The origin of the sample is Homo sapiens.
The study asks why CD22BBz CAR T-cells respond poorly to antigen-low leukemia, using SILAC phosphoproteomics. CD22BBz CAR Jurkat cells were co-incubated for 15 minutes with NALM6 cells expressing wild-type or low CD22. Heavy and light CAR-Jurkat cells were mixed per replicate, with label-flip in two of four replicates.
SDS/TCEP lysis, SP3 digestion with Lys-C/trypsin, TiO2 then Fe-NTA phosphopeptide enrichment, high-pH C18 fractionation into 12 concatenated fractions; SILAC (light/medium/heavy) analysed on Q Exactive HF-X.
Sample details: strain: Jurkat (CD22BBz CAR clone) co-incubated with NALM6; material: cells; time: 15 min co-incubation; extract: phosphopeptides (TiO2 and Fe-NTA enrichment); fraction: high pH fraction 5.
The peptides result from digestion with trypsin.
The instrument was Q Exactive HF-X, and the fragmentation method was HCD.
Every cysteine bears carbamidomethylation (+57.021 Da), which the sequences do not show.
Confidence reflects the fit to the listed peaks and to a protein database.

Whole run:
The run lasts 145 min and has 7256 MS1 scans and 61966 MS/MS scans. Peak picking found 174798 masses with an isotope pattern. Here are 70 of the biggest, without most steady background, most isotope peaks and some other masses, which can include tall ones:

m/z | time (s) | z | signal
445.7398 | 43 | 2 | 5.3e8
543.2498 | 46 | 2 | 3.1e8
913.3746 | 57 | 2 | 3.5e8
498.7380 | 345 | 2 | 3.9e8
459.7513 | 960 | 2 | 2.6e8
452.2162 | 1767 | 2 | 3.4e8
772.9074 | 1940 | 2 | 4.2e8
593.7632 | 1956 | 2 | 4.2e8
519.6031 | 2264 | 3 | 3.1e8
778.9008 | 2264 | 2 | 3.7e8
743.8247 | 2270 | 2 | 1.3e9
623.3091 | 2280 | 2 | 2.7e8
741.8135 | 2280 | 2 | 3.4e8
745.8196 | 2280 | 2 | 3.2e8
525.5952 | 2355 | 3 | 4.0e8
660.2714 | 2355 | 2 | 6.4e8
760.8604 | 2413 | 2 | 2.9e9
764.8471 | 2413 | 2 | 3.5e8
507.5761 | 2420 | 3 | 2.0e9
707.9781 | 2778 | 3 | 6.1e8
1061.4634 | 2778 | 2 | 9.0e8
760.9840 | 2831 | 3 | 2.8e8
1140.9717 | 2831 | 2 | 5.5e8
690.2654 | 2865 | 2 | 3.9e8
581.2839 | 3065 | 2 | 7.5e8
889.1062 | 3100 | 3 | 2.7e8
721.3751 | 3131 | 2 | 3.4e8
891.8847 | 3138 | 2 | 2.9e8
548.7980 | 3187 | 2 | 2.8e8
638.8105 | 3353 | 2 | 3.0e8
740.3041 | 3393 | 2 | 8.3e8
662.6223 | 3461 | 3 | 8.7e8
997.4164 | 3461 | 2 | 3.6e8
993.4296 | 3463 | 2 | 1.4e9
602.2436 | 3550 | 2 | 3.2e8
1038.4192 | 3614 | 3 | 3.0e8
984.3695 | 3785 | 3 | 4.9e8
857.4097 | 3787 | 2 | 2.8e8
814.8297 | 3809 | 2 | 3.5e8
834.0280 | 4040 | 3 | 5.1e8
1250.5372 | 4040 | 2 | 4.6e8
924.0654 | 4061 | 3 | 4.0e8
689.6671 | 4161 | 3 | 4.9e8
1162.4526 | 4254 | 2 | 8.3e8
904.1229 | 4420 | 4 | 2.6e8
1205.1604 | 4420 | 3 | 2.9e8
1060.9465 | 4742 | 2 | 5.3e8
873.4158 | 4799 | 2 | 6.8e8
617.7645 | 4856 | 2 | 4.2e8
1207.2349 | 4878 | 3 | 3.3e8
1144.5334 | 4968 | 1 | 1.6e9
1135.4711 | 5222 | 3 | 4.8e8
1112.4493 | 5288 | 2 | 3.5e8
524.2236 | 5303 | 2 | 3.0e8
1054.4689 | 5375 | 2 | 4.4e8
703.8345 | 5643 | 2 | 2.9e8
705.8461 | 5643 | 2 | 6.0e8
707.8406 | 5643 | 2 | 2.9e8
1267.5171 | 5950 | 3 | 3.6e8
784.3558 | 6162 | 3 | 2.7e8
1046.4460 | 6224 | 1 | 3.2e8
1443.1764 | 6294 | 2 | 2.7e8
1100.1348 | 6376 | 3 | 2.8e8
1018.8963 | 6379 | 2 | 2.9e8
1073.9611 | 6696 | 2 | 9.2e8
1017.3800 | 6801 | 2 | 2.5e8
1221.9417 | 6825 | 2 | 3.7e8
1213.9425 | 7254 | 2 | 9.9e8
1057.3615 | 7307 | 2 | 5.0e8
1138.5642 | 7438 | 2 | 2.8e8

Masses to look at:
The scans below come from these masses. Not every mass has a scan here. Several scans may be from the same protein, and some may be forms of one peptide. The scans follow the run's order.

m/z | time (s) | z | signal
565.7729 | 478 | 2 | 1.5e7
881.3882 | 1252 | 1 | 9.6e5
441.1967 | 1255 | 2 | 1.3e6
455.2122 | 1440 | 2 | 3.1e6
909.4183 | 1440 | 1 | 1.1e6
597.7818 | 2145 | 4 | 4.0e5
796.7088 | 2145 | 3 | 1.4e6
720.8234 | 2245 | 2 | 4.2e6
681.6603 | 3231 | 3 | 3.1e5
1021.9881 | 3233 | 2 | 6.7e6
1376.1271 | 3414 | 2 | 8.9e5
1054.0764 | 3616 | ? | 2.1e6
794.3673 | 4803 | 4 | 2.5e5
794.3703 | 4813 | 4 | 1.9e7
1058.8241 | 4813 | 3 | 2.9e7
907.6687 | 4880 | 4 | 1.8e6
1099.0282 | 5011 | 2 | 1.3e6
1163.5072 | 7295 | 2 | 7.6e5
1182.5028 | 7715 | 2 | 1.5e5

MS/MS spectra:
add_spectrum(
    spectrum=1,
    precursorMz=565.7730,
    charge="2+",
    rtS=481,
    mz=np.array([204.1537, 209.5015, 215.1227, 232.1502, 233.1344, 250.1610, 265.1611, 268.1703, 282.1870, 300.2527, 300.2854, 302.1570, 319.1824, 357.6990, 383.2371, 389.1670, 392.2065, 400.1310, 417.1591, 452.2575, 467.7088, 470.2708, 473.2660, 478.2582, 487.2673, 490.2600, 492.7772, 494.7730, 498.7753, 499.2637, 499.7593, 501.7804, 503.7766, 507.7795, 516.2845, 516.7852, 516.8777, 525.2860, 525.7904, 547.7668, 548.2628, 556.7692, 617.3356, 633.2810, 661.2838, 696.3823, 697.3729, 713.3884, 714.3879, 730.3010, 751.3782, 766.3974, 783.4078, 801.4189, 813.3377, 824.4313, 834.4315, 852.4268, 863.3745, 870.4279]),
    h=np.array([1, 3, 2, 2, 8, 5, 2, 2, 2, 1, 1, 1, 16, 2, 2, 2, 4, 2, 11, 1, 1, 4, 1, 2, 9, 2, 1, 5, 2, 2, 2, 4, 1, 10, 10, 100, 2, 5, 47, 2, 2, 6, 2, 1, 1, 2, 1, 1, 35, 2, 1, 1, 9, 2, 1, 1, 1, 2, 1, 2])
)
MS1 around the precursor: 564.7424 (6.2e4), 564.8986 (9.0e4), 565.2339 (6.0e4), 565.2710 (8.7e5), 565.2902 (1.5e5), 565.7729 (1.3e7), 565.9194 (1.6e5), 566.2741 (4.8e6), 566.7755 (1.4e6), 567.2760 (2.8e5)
Hits:
* SR[+6.0201]S[+79.9663]PFSTTR[+6.0201]: near certain
Source protein: E3 ubiquitin-protein ligase Praja-1 (PJA1, Q8NG27)
Peak identities: 232.1502 b2-H2O+; 233.1344 b2-NH3+; 250.1610 b2+; 265.1611 y2-NH3+; 282.1870 y2+; 319.1824 b3-H3PO4+; 357.6990 y6++; 383.2371 y3+; 389.1670 a3+; 392.2065 y7-H3PO4++; 400.1310 b3-NH3+; 417.1591 b3+; 452.2575 y4-H2O+; 470.2708 y4+; 473.2660 y8-H3PO4++; 516.7852 p-H3PO4++; 556.7692 p-H2O++; 617.3356 y5+; 661.2838 b5+; 696.3823 y6-H2O+; 714.3879 y6+; 730.3010 b6-H2O+; 751.3782 b7-H3PO4+; 783.4078 y7-H3PO4+; 852.4268 b8-H3PO4+; 863.3745 y7-H2O+

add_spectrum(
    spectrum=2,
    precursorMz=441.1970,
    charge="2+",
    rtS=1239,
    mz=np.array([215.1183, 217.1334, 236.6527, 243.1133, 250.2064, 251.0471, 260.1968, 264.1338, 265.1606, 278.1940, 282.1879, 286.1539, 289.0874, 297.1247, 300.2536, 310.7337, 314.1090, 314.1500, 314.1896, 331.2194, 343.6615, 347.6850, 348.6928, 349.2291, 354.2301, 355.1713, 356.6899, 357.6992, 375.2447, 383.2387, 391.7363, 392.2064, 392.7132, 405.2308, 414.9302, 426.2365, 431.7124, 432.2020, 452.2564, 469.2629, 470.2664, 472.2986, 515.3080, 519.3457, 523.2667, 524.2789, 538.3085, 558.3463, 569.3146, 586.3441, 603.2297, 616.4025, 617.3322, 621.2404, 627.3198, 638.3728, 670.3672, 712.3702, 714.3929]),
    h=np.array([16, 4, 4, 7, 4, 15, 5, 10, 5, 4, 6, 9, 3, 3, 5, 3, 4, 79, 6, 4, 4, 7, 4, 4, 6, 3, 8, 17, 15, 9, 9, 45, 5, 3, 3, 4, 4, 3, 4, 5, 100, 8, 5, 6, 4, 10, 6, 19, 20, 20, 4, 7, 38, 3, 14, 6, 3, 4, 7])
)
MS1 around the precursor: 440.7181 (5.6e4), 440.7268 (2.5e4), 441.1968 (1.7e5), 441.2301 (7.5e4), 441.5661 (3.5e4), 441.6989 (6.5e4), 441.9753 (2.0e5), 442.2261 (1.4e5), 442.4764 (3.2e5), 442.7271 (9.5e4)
Compared with scan 1, this peptide measures about 249.15 Da lighter. Recurring here: scan 1's y2+, y3+, y4+, y5+, y6+ and y6++.
Hits:
* S[+79.9663]PFSTTR[+6.0201]: near certain
Source protein: E3 ubiquitin-protein ligase Praja-1 (PJA1, Q8NG27)
Peak identities: 265.1606 y2-NH3+; 282.1879 y2+; 314.1500 b3-H3PO4+; 348.6928 y6-H2O++; 357.6992 y6++; 383.2387 y3+; 392.2064 p-H3PO4++; 452.2564 y4-H2O+; 470.2664 y4+; 617.3322 y5+; 714.3929 y6+

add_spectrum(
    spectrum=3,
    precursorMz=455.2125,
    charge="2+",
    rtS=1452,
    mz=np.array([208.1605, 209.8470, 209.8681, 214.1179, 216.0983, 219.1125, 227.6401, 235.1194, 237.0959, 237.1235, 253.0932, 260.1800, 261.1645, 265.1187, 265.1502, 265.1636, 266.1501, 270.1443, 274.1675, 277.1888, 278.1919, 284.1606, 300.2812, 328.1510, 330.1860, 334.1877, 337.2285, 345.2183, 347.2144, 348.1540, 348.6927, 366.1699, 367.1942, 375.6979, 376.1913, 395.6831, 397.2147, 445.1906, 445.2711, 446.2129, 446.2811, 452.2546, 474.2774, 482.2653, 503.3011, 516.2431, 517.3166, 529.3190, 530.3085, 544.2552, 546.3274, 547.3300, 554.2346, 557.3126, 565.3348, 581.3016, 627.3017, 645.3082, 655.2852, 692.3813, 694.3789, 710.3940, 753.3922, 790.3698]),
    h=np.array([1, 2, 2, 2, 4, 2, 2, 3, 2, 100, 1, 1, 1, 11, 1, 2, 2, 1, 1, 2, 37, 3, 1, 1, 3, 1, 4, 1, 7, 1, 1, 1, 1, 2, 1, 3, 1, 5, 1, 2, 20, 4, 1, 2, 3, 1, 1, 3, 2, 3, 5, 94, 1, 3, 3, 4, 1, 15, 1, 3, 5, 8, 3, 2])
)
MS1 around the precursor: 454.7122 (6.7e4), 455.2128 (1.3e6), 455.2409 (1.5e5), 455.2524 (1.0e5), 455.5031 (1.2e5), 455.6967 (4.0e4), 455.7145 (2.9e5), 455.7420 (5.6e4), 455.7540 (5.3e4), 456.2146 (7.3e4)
Hits:
* TYTVS[+79.9663]PR[+6.0201]: near certain
Source protein: G protein-regulated inducer of neurite outgrowth 1 (GPRIN1, Q7Z2K8)
Peak identities: 237.1235 a2+; 260.1800 y2-H2O+; 261.1645 y2-NH3+; 265.1187 b2+; 274.1675 y5-H3PO4++; 278.1919 y2+; 347.2144 y3-H3PO4+; 348.1540 b3-H2O+; 366.1699 b3+; 395.6831 y6-H2O++; 445.1906 y3+; 446.2811 y4-H3PO4+; 544.2552 y4+; 547.3300 y5-H3PO4+; 627.3017 y5-H2O+; 645.3082 y5+; 710.3940 y6-H3PO4+

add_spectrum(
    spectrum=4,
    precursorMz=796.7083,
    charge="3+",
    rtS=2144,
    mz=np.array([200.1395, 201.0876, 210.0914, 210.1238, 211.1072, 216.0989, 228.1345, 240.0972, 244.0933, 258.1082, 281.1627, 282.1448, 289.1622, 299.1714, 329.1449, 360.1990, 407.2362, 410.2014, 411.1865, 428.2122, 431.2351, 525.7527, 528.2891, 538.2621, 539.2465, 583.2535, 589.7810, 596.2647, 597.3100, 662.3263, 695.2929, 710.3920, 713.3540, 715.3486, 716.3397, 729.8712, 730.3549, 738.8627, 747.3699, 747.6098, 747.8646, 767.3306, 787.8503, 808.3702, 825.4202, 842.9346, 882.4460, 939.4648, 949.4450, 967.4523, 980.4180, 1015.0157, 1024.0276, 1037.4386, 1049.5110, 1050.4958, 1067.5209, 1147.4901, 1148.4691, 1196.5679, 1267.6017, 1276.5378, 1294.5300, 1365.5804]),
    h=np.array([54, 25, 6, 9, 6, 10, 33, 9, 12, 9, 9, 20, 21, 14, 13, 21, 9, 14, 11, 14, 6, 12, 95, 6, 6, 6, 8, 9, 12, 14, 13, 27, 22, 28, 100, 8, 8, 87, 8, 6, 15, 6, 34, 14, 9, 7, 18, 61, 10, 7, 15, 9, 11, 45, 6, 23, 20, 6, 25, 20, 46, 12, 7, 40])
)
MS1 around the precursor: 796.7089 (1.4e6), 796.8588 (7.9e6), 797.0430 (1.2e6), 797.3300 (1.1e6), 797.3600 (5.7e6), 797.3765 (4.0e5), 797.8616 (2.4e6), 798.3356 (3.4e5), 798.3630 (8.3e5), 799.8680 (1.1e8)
Hits: not identified

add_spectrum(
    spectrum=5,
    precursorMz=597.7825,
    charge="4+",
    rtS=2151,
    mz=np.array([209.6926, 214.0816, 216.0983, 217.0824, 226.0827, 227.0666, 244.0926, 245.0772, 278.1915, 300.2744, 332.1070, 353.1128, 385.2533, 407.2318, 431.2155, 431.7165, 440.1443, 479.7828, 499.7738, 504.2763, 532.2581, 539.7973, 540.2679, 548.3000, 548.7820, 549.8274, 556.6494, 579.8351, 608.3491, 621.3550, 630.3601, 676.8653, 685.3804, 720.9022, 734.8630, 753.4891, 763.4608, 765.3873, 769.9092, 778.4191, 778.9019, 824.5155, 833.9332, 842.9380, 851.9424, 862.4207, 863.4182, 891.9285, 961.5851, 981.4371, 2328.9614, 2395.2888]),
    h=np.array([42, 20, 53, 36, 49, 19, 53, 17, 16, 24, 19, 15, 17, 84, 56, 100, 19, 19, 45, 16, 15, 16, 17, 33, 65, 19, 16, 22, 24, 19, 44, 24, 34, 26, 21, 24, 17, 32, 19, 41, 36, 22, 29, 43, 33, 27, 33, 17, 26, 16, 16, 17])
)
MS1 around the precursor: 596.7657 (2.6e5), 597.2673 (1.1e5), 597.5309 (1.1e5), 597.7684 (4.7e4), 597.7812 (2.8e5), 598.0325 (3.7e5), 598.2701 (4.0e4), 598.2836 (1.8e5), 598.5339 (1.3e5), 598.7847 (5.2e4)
Hits:
* NEGSSIEDAQTS[+79.9663]QHATLK[+4.0251]PER[+6.0201]: very likely
Source protein: CASP8-associated protein 2 (CASP8AP2, Q9UKL3)
Peak identities: 216.0983 a2+; 226.0827 b2-H2O+; 227.0666 b2-NH3+; 244.0926 b2+; 407.2318 y3+; 579.8351 y10-H3PO4++; 630.3601 y11-H3PO4++; 734.8630 y12-NH3++; 753.4891 y6+; 778.9019 y13++; 824.5155 y7+; 851.9424 y15-H3PO4++; 891.9285 y15-H2O++; 961.5851 y8+

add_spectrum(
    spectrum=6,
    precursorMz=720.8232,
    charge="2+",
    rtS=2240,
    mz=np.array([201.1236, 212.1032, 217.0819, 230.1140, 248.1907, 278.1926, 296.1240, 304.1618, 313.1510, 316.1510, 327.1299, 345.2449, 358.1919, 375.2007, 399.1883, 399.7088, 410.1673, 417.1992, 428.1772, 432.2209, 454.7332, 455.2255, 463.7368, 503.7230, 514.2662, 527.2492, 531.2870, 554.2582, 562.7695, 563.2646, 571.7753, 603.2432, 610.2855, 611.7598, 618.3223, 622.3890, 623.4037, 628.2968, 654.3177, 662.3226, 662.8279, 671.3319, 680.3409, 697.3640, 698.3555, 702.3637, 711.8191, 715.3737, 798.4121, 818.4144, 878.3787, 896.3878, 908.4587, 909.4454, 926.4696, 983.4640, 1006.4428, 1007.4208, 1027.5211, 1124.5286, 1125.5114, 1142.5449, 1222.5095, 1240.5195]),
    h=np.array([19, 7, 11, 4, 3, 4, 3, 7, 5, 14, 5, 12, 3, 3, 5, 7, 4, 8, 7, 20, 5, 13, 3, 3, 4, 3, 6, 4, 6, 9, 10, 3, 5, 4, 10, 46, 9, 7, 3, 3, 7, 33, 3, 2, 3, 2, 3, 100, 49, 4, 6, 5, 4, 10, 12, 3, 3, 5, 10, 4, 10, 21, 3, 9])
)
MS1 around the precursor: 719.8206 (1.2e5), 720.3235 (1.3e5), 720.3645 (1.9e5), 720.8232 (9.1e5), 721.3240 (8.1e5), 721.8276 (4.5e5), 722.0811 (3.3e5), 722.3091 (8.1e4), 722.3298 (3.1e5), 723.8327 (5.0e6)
Hits:
* SIDTQT[+79.9663]PSVQER: near certain
Source protein: Glucocorticoid-induced transcript 1 protein (GLCCI1, Q86VQ1)
Peak identities: 201.1236 b2+; 212.1032 TQ-H2O internal; 217.0819 DT internal; 230.1140 TQ internal; 304.1618 y2+; 316.1510 b3+; 358.1919 y6++; 399.1883 b4-H2O+; 399.7088 y7-H3PO4++; 417.1992 b4+; 432.2209 y3+; 463.7368 y8-H3PO4++; 503.7230 y8-H2O++; 514.2662 y4-NH3+; 527.2492 b5-H2O+; 531.2870 y4+; 571.7753 y10-H3PO4++; 611.7598 y10-H2O++; 618.3223 y5+; 628.2968 b6-H3PO4+; 697.3640 y6-H2O+; 711.8191 p-H2O++; 715.3737 y6+; 798.4121 y7-H3PO4+; 878.3787 y7-H2O+; 896.3878 y7+; 926.4696 y8-H3PO4+; 1006.4428 y8-H2O+; 1007.4208 y8-NH3+; 1027.5211 y9-H3PO4+; 1142.5449 y10-H3PO4+; 1222.5095 y10-H2O+; 1240.5195 y10+

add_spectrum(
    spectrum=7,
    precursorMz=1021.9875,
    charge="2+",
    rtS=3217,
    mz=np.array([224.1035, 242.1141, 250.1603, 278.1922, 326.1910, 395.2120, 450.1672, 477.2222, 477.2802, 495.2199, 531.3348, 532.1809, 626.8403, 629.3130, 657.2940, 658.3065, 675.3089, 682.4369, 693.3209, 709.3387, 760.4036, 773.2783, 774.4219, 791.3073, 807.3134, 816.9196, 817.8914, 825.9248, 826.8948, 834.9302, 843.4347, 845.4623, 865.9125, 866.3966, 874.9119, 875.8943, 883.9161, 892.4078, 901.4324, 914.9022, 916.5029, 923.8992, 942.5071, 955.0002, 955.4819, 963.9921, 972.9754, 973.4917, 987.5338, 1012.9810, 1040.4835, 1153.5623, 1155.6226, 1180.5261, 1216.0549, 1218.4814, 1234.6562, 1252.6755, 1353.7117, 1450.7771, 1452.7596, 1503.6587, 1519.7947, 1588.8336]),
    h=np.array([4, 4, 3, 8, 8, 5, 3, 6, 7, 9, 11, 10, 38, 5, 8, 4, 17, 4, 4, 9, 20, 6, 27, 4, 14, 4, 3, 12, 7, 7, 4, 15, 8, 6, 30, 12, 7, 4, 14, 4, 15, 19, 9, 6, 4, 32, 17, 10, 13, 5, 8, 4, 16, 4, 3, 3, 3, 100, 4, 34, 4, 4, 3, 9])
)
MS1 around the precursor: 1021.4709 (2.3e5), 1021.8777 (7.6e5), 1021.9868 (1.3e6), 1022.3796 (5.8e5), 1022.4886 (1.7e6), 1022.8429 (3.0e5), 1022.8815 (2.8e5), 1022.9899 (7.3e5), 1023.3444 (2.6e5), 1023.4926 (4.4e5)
Hits:
* GPSPSS[+79.9663]PTPPAAAAPAEQAPR[+6.0201]: near certain
Source protein: Glucocorticoid-induced transcript 1 protein (GLCCI1, Q86VQ1)
Peak identities: 224.1035 b3-H2O+; 242.1141 b3+; 278.1922 y2+; 495.2199 b6-H3PO4+; 626.8403 y13++; 693.3209 b8-H3PO4+; 760.4036 y16-H3PO4++; 774.4219 y7+; 845.4623 y8+; 901.4324 y18++; 916.5029 y9+; 987.5338 y10+; 1012.9810 p-H2O++; 1155.6226 y12+; 1234.6562 y13-H2O+; 1252.6755 y13+; 1353.7117 y14+; 1450.7771 y15+; 1519.7947 y16-H3PO4+

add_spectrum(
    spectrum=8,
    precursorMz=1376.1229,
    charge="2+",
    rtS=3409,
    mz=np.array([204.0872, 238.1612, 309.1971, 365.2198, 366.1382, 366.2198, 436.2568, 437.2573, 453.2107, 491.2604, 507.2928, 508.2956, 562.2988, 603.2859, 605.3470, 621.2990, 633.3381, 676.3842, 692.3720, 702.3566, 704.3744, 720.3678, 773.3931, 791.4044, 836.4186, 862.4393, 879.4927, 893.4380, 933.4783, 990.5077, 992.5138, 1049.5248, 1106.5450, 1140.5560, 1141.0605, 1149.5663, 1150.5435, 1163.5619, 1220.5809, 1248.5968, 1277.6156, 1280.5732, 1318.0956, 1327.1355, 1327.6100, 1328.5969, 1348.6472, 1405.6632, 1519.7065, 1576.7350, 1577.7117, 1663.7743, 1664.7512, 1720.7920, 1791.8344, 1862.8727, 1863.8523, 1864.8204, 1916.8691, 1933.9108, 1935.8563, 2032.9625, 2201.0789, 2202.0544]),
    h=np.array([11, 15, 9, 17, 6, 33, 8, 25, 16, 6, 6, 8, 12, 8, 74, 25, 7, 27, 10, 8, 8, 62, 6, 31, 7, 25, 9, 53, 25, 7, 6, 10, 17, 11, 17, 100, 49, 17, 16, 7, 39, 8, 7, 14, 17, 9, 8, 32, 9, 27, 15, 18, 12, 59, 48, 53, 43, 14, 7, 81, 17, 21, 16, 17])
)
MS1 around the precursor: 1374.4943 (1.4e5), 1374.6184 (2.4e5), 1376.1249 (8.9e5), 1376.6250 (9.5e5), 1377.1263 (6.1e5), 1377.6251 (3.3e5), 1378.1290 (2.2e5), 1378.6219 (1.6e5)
Hits:
* SAAGS[+79.9663]PPAVAAAGSGNGAGGGGGVGCAPAAGAGR[+6.0201]: toss-up
* S[+79.9663]AAGSPPAVAAAGSGNGAGGGGGVGCAPAAGAGR[+6.0201]: toss-up
Source protein: Glucocorticoid-induced transcript 1 protein (GLCCI1, Q86VQ1)
Peak identities for the first candidate: 238.1612 y2+; 309.1971 y3+; 365.2198 PPAV internal; 366.2198 y4+; 436.2568 PPAVA internal; 437.2573 y5+; 453.2107 b6-H3PO4+; 491.2604 y6-NH3+; 507.2928 PPAVAA internal; 508.2956 y6+; 605.3470 y7+; 621.2990 b8-H3PO4+; 676.3842 y8+; 720.3678 b9-H3PO4+; 791.4044 b10-H3PO4+; 836.4186 y9+; 862.4393 b11-H3PO4+; 893.4380 y10+; 933.4783 b12-H3PO4+; 990.5077 b13-H3PO4+; 992.5138 y11+; 1049.5248 y12+; 1106.5450 y13+; 1140.5560 y29-H2O++; 1141.0605 y29-NH3++; 1149.5663 y29++; 1163.5619 y14+; 1220.5809 y15+; 1248.5968 b16-H3PO4+; 1277.6156 y16+; 1327.1355 p-H3PO4++; 1348.6472 y17+; 1405.6632 y18+; 1519.7065 y19+; 1576.7350 y20+; 1663.7743 y21+; 1720.7920 y22+; 1791.8344 y23+; 1862.8727 y24+; 1916.8691 y25-NH3+; 1933.9108 y25+; 2032.9625 y26+; 2201.0789 y28+

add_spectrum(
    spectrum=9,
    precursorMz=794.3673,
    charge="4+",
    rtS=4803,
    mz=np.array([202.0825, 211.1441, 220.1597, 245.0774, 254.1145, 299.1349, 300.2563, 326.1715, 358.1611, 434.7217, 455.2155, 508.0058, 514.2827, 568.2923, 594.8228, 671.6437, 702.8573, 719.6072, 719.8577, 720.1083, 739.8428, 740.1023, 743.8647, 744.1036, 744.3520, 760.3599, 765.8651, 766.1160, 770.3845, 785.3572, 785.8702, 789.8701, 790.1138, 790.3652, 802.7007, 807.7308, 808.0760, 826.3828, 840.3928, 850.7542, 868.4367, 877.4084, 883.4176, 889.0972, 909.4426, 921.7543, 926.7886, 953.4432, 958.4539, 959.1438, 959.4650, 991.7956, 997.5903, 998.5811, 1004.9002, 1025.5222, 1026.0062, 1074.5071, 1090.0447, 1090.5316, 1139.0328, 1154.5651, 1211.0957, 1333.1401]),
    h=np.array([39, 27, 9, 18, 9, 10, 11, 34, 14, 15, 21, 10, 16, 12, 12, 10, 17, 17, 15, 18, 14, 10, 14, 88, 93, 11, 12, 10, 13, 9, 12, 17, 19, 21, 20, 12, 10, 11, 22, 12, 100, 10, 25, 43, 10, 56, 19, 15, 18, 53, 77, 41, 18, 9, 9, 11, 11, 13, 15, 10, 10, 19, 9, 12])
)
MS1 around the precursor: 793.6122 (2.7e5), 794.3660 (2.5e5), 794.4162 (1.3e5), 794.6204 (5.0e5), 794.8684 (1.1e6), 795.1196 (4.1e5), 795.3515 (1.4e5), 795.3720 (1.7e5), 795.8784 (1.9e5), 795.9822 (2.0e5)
Hits:
* NSPLDELEEGEIR[+6.0201]S[+79.9663]DSETSK[+4.0251]PQESFEK[+4.0251]: very likely
* NSPLDELEEGEIR[+6.0201]SDS[+79.9663]ETSK[+4.0251]PQESFEK[+4.0251]: long shot
Source protein: CASP8-associated protein 2 (CASP8AP2, Q9UKL3)
Peak identities for the first candidate: 202.0825 b2+; 211.1441 PL internal; 220.1597 SK[+4.0251] internal; 245.0774 DE internal; 299.1349 b3+; 326.1715 PLD internal; 358.1611 LDE internal; 434.7217 y7++; 455.2155 PLDE internal; 514.2827 y4+; 594.8228 y10++; 702.8573 y12++; 744.1036 y25++++; 744.3520 y25++++ M+1; 789.8701 p-H2O++++; 790.1138 p-NH3++++; 790.3652 p-NH3++++ M+1; 802.7007 y20+++; 840.3928 y21+++; 868.4367 y7+; 883.4176 y22+++; 921.7543 y23+++; 991.7956 y25+++; 1025.5222 y18-H3PO4++; 1074.5071 y18++; 1090.0447 y19-H3PO4++; 1139.0328 y19++; 1154.5651 y20-H3PO4++; 1211.0957 y21-H3PO4++; 1333.1401 y23-H3PO4++

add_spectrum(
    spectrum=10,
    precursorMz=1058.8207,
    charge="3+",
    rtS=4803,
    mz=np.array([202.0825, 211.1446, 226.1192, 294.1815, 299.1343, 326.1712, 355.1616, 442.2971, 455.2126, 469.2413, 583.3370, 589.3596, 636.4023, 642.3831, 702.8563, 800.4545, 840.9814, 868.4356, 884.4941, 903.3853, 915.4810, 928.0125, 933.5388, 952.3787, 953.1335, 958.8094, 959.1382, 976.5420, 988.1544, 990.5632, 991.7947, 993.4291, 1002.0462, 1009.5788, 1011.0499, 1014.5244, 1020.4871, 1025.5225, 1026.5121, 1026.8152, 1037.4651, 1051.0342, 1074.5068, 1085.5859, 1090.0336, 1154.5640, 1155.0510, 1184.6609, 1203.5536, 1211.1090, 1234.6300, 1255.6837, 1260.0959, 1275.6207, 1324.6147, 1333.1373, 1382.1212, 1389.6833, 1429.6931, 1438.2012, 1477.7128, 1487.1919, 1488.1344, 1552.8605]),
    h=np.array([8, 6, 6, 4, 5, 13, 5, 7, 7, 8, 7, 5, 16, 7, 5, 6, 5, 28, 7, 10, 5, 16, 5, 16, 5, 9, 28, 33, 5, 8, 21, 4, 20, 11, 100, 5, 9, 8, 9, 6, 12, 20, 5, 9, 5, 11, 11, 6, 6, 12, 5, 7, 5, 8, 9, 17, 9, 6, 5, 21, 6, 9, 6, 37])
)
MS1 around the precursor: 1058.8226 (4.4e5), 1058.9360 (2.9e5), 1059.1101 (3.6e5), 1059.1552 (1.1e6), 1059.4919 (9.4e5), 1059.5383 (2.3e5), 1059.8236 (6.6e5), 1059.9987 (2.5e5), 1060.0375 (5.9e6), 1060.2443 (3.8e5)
The same neutral mass as scan 9, in a different charge state and at about the same time. The peaks in common include that scan's b2+, b3+, y7+, y12++, y18++ and y25+++.
Hits:
* NSPLDELEEGEIR[+6.0201]S[+79.9663]DSETSK[+4.0251]PQESFEK[+4.0251]: toss-up
* NSPLDELEEGEIR[+6.0201]SDSETS[+79.9663]K[+4.0251]PQESFEK[+4.0251]: long shot
* NSPLDELEEGEIR[+6.0201]SDS[+79.9663]ETSK[+4.0251]PQESFEK[+4.0251]: long shot
* NSPLDELEEGEIR[+6.0201]SDSET[+79.9663]SK[+4.0251]PQESFEK[+4.0251]: long shot
Source protein: CASP8-associated protein 2 (CASP8AP2, Q9UKL3)
Peak identities for the first candidate: 202.0825 b2+; 299.1343 b3+; 326.1712 PLD internal; 355.1616 PQE internal; 455.2126 PLDE internal; 702.8563 y12++; 868.4356 y7+; 991.7947 y25+++; 1025.5225 y18-H3PO4++; 1037.4651 y17-NH3++; 1074.5068 y18++; 1090.0336 y19-H3PO4++; 1154.5640 y20-H3PO4++; 1203.5536 y20++; 1211.1090 y21-H3PO4++; 1260.0959 y21++; 1275.6207 y22-H3PO4++; 1324.6147 y22++; 1333.1373 y23-H3PO4++; 1382.1212 y23++; 1389.6833 y24-H3PO4++; 1438.2012 y25-H3PO4++; 1487.1919 y25++

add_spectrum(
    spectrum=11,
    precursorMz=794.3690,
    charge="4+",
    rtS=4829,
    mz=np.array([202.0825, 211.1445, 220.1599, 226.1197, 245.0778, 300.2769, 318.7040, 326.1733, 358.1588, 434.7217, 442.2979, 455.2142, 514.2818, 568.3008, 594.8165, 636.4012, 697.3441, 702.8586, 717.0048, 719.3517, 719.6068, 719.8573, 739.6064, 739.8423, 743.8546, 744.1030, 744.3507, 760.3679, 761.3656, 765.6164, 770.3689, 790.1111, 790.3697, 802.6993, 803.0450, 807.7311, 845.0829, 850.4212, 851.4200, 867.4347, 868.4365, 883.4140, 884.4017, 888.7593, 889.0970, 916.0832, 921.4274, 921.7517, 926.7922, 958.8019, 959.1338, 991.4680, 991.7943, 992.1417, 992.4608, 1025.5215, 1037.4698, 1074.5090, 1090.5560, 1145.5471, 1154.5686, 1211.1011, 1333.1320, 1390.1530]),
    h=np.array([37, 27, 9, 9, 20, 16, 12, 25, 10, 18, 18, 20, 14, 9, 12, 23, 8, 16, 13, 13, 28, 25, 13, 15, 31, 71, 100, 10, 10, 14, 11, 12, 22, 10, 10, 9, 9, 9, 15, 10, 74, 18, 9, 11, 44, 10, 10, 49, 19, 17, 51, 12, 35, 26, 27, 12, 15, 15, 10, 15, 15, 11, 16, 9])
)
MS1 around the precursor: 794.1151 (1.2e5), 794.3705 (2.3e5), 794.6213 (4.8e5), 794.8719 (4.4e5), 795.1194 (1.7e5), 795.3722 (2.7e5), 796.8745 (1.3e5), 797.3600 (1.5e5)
The same precursor as scan 9 and at about the same time. Shared peaks include scan 9's y10++, y12++, y18++, y20+++, y22+++, y23+++, y25+++ and y25++++.
Hits:
* NSPLDELEEGEIR[+6.0201]S[+79.9663]DSETSK[+4.0251]PQESFEK[+4.0251]: very likely
Source protein: CASP8-associated protein 2 (CASP8AP2, Q9UKL3)
Peak identities: 202.0825 b2+; 326.1733 PLD internal; 358.1588 LDE internal; 434.7217 y7++; 455.2142 PLDE internal; 514.2818 y4+; 568.3008 PLDEL internal; 594.8165 y10++; 697.3441 PLDELE internal; 702.8586 y12++; 744.1030 y25++++; 744.3507 y25++++ M+1; 760.3679 y13++; 790.1111 p-NH3++++; 802.6993 y20+++; 850.4212 y7-H2O+; 851.4200 y7-NH3+; 868.4365 y7+; 883.4140 y22+++; 921.7517 y23+++; 991.7943 y25+++; 1025.5215 y18-H3PO4++; 1037.4698 y17-NH3++; 1074.5090 y18++; 1154.5686 y20-H3PO4++; 1211.1011 y21-H3PO4++; 1333.1320 y23-H3PO4++

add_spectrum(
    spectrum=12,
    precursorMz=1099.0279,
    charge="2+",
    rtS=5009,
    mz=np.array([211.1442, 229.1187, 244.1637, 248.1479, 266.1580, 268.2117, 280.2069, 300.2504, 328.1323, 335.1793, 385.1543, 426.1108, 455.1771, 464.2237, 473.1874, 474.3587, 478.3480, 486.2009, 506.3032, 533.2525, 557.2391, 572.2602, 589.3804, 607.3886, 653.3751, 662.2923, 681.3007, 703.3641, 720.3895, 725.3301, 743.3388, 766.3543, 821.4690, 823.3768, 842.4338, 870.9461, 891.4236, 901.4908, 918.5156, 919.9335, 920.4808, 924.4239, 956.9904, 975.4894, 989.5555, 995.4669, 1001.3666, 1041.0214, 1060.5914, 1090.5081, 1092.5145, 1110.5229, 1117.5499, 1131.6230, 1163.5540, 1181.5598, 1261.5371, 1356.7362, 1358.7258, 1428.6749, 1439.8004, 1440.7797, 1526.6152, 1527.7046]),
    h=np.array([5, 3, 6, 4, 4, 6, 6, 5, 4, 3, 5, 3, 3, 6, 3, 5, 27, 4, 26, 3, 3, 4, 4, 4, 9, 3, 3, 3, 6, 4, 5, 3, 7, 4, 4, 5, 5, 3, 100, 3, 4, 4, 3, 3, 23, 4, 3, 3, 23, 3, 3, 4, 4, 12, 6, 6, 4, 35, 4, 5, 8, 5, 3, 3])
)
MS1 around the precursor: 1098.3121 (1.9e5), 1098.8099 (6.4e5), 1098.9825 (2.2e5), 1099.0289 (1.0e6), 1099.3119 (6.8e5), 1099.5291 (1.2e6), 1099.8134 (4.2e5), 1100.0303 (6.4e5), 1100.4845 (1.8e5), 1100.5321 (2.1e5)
Hits:
* SVATGPM[+15.9949]T[+79.9663]PQAAAPPAFPEVR[+6.0201]: near certain
Source protein: G protein-regulated inducer of neurite outgrowth 1 (GPRIN1, Q7Z2K8)
Peak identities: 229.1187 EV internal; 280.2069 y2+; 426.1108 PM[+15.9949]T[+79.9663] internal; 506.3032 y4+; 653.3751 y5+; 720.3895 y14-H3PO4++; 743.3388 b8-H3PO4+; 821.4690 y7+; 842.4338 y16-H3PO4++; 870.9461 y17-H3PO4++; 891.4236 y16++; 901.4908 y8-NH3+; 918.5156 y8+; 919.9335 y17++; 956.9904 y19-H3PO4++; 989.5555 y9+; 1060.5914 y10+; 1090.5081 p-NH3++; 1110.5229 b12-H3PO4+; 1131.6230 y11+; 1181.5598 b13-H3PO4+; 1261.5371 b13-H2O+; 1356.7362 y13+

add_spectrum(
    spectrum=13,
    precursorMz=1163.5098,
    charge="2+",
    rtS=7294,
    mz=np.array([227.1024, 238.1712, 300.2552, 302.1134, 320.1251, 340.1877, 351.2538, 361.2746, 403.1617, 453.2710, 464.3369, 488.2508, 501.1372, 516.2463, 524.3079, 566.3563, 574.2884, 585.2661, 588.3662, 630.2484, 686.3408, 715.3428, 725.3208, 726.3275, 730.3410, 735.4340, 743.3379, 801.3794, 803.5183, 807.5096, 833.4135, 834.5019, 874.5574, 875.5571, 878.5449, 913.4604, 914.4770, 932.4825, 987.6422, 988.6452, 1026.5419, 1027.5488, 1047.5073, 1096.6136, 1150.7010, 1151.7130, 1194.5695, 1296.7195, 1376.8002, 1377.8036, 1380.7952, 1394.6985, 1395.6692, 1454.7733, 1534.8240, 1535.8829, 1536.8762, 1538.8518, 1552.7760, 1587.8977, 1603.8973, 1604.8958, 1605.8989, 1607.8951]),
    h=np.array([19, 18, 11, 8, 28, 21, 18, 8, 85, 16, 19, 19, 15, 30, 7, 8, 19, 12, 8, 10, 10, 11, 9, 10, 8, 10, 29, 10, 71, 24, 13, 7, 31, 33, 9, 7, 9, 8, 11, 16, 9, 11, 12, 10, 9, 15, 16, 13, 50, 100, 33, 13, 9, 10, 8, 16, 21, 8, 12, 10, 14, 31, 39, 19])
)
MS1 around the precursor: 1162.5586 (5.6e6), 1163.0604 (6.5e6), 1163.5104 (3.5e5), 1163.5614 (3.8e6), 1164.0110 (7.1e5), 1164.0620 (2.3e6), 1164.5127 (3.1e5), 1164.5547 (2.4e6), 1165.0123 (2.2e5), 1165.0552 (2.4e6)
Hits:
* AADDDNGDGTSLFDVFSAS[+79.9663]PLK[+4.0251]: very likely
* AADDDNGDGTSLFDVFS[+79.9663]ASPLK[+4.0251]: long shot
Source protein: CASP8-associated protein 2 (CASP8AP2, Q9UKL3)
Peak identities for the first candidate: 361.2746 y3+; 588.3662 y6-H3PO4+; 686.3408 y6+; 735.4340 y7-H3PO4+; 833.4135 y7+; 834.5019 y8-H3PO4+; 914.4770 y8-H2O+; 932.4825 y8+; 1047.5073 y9+; 1096.6136 y10-H3PO4+; 1194.5695 y10+; 1296.7195 y12-H3PO4+; 1394.6985 y12+; 1454.7733 y14-H3PO4+; 1552.7760 y14+

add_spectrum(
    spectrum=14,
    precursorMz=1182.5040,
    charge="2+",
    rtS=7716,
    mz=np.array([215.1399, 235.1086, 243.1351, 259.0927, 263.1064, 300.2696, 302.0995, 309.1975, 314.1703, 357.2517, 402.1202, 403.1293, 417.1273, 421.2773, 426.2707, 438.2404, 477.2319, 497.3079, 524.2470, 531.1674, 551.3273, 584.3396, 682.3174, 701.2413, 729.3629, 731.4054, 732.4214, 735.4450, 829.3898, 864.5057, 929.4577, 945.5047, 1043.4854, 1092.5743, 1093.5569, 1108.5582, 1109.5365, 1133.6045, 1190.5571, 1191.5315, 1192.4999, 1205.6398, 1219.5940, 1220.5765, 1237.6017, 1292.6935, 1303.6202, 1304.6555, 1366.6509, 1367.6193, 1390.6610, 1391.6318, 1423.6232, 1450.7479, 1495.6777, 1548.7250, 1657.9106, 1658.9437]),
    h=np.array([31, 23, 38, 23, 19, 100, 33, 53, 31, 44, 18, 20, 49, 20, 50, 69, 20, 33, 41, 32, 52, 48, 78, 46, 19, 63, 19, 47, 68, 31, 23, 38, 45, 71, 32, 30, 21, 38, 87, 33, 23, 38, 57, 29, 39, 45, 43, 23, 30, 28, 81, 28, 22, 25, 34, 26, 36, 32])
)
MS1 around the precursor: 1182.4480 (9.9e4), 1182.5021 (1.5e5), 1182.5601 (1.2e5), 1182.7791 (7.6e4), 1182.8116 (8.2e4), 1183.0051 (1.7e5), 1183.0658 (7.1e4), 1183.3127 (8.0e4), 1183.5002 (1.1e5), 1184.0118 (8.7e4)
Hits:
* [+42.0106]-AADDDNGDGTSLFDVFSAS[+79.9663]PLK: near certain
Source protein: CASP8-associated protein 2 (CASP8AP2, Q9UKL3)
Peak identities: 235.1086 FS internal; 302.0995 ADD internal; 357.2517 y3+; 417.1273 ADDD internal; 426.2707 y4-H3PO4+; 497.3079 y5-H3PO4+; 524.2470 y4+; 584.3396 y6-H3PO4+; 682.3174 y6+; 701.2413 b7+; 731.4054 y7-H3PO4+; 829.3898 y7+; 945.5047 y9-H3PO4+; 1043.4854 y9+; 1092.5743 y10-H3PO4+; 1190.5571 y10+; 1205.6398 y11-H3PO4+; 1292.6935 y12-H3PO4+; 1303.6202 y11+; 1390.6610 y12+; 1450.7479 y14-H3PO4+; 1548.7250 y14+

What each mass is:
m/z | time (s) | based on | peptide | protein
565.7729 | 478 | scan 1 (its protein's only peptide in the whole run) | SR[+6.0201]S[+79.9663]PFSTTR[+6.0201] | PJA1 (rests on one peptide)
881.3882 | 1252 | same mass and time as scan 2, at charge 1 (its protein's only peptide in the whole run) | S[+79.9663]PFSTTR[+6.0201] | PJA1 (rests on one peptide)
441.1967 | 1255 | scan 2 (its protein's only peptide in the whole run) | S[+79.9663]PFSTTR[+6.0201] | PJA1 (rests on one peptide)
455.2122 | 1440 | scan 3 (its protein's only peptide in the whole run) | TYTVS[+79.9663]PR[+6.0201] | GPRIN1 (rests on one peptide)
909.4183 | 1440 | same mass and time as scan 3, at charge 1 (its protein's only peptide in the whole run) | TYTVS[+79.9663]PR[+6.0201] | GPRIN1 (rests on one peptide)
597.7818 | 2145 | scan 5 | NEGSSIEDAQTS[+79.9663]QHATLK[+4.0251]PER[+6.0201] | CASP8AP2
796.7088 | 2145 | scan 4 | unknown | -
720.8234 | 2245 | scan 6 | SIDTQT[+79.9663]PSVQER | GLCCI1
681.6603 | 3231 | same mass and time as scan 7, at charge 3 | GPSPSS[+79.9663]PTPPAAAAPAEQAPR[+6.0201] | GLCCI1
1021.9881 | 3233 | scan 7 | GPSPSS[+79.9663]PTPPAAAAPAEQAPR[+6.0201] | GLCCI1
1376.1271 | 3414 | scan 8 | SAAGS[+79.9663]PPAVAAAGSGNGAGGGGGVGCAPAAGAGR[+6.0201] (site uncertain) | GLCCI1
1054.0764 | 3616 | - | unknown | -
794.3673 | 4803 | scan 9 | NSPLDELEEGEIR[+6.0201]S[+79.9663]DSETSK[+4.0251]PQESFEK[+4.0251] (site uncertain) | CASP8AP2
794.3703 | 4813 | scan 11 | NSPLDELEEGEIR[+6.0201]S[+79.9663]DSETSK[+4.0251]PQESFEK[+4.0251] | CASP8AP2
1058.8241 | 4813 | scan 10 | NSPLDELEEGEIR[+6.0201]S[+79.9663]DSETSK[+4.0251]PQESFEK[+4.0251] (site uncertain) | CASP8AP2
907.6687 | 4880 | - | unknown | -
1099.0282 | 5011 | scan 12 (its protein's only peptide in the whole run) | SVATGPM[+15.9949]T[+79.9663]PQAAAPPAFPEVR[+6.0201] | GPRIN1 (rests on one peptide)
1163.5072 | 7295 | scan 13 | AADDDNGDGTSLFDVFSAS[+79.9663]PLK[+4.0251] (site uncertain) | CASP8AP2
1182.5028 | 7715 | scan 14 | [+42.0106]-AADDDNGDGTSLFDVFSAS[+79.9663]PLK | CASP8AP2

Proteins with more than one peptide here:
- Scans 1 and 2: 2 peptides of E3 ubiquitin-protein ligase Praja-1 (PJA1, Q8NG27). These scans cover residues 68-76 of its 643 residues.
- Scans 3 and 12: 2 peptides of G protein-regulated inducer of neurite outgrowth 1 (GPRIN1, Q7Z2K8). These scans cover residues 225-231 and 870-890 of its 1008 residues.
- Scans 5, 9, 10, 11, 13 and 14: 3 peptides of CASP8-associated protein 2 (CASP8AP2, Q9UKL3). These scans cover residues 2-23, 927-953 and 1267-1287 of its 1982 residues.
- Scans 6, 7 and 8: 3 peptides of Glucocorticoid-induced transcript 1 protein (GLCCI1, Q86VQ1). These scans cover residues 26-59, 103-123 and 345-356 of its 547 residues.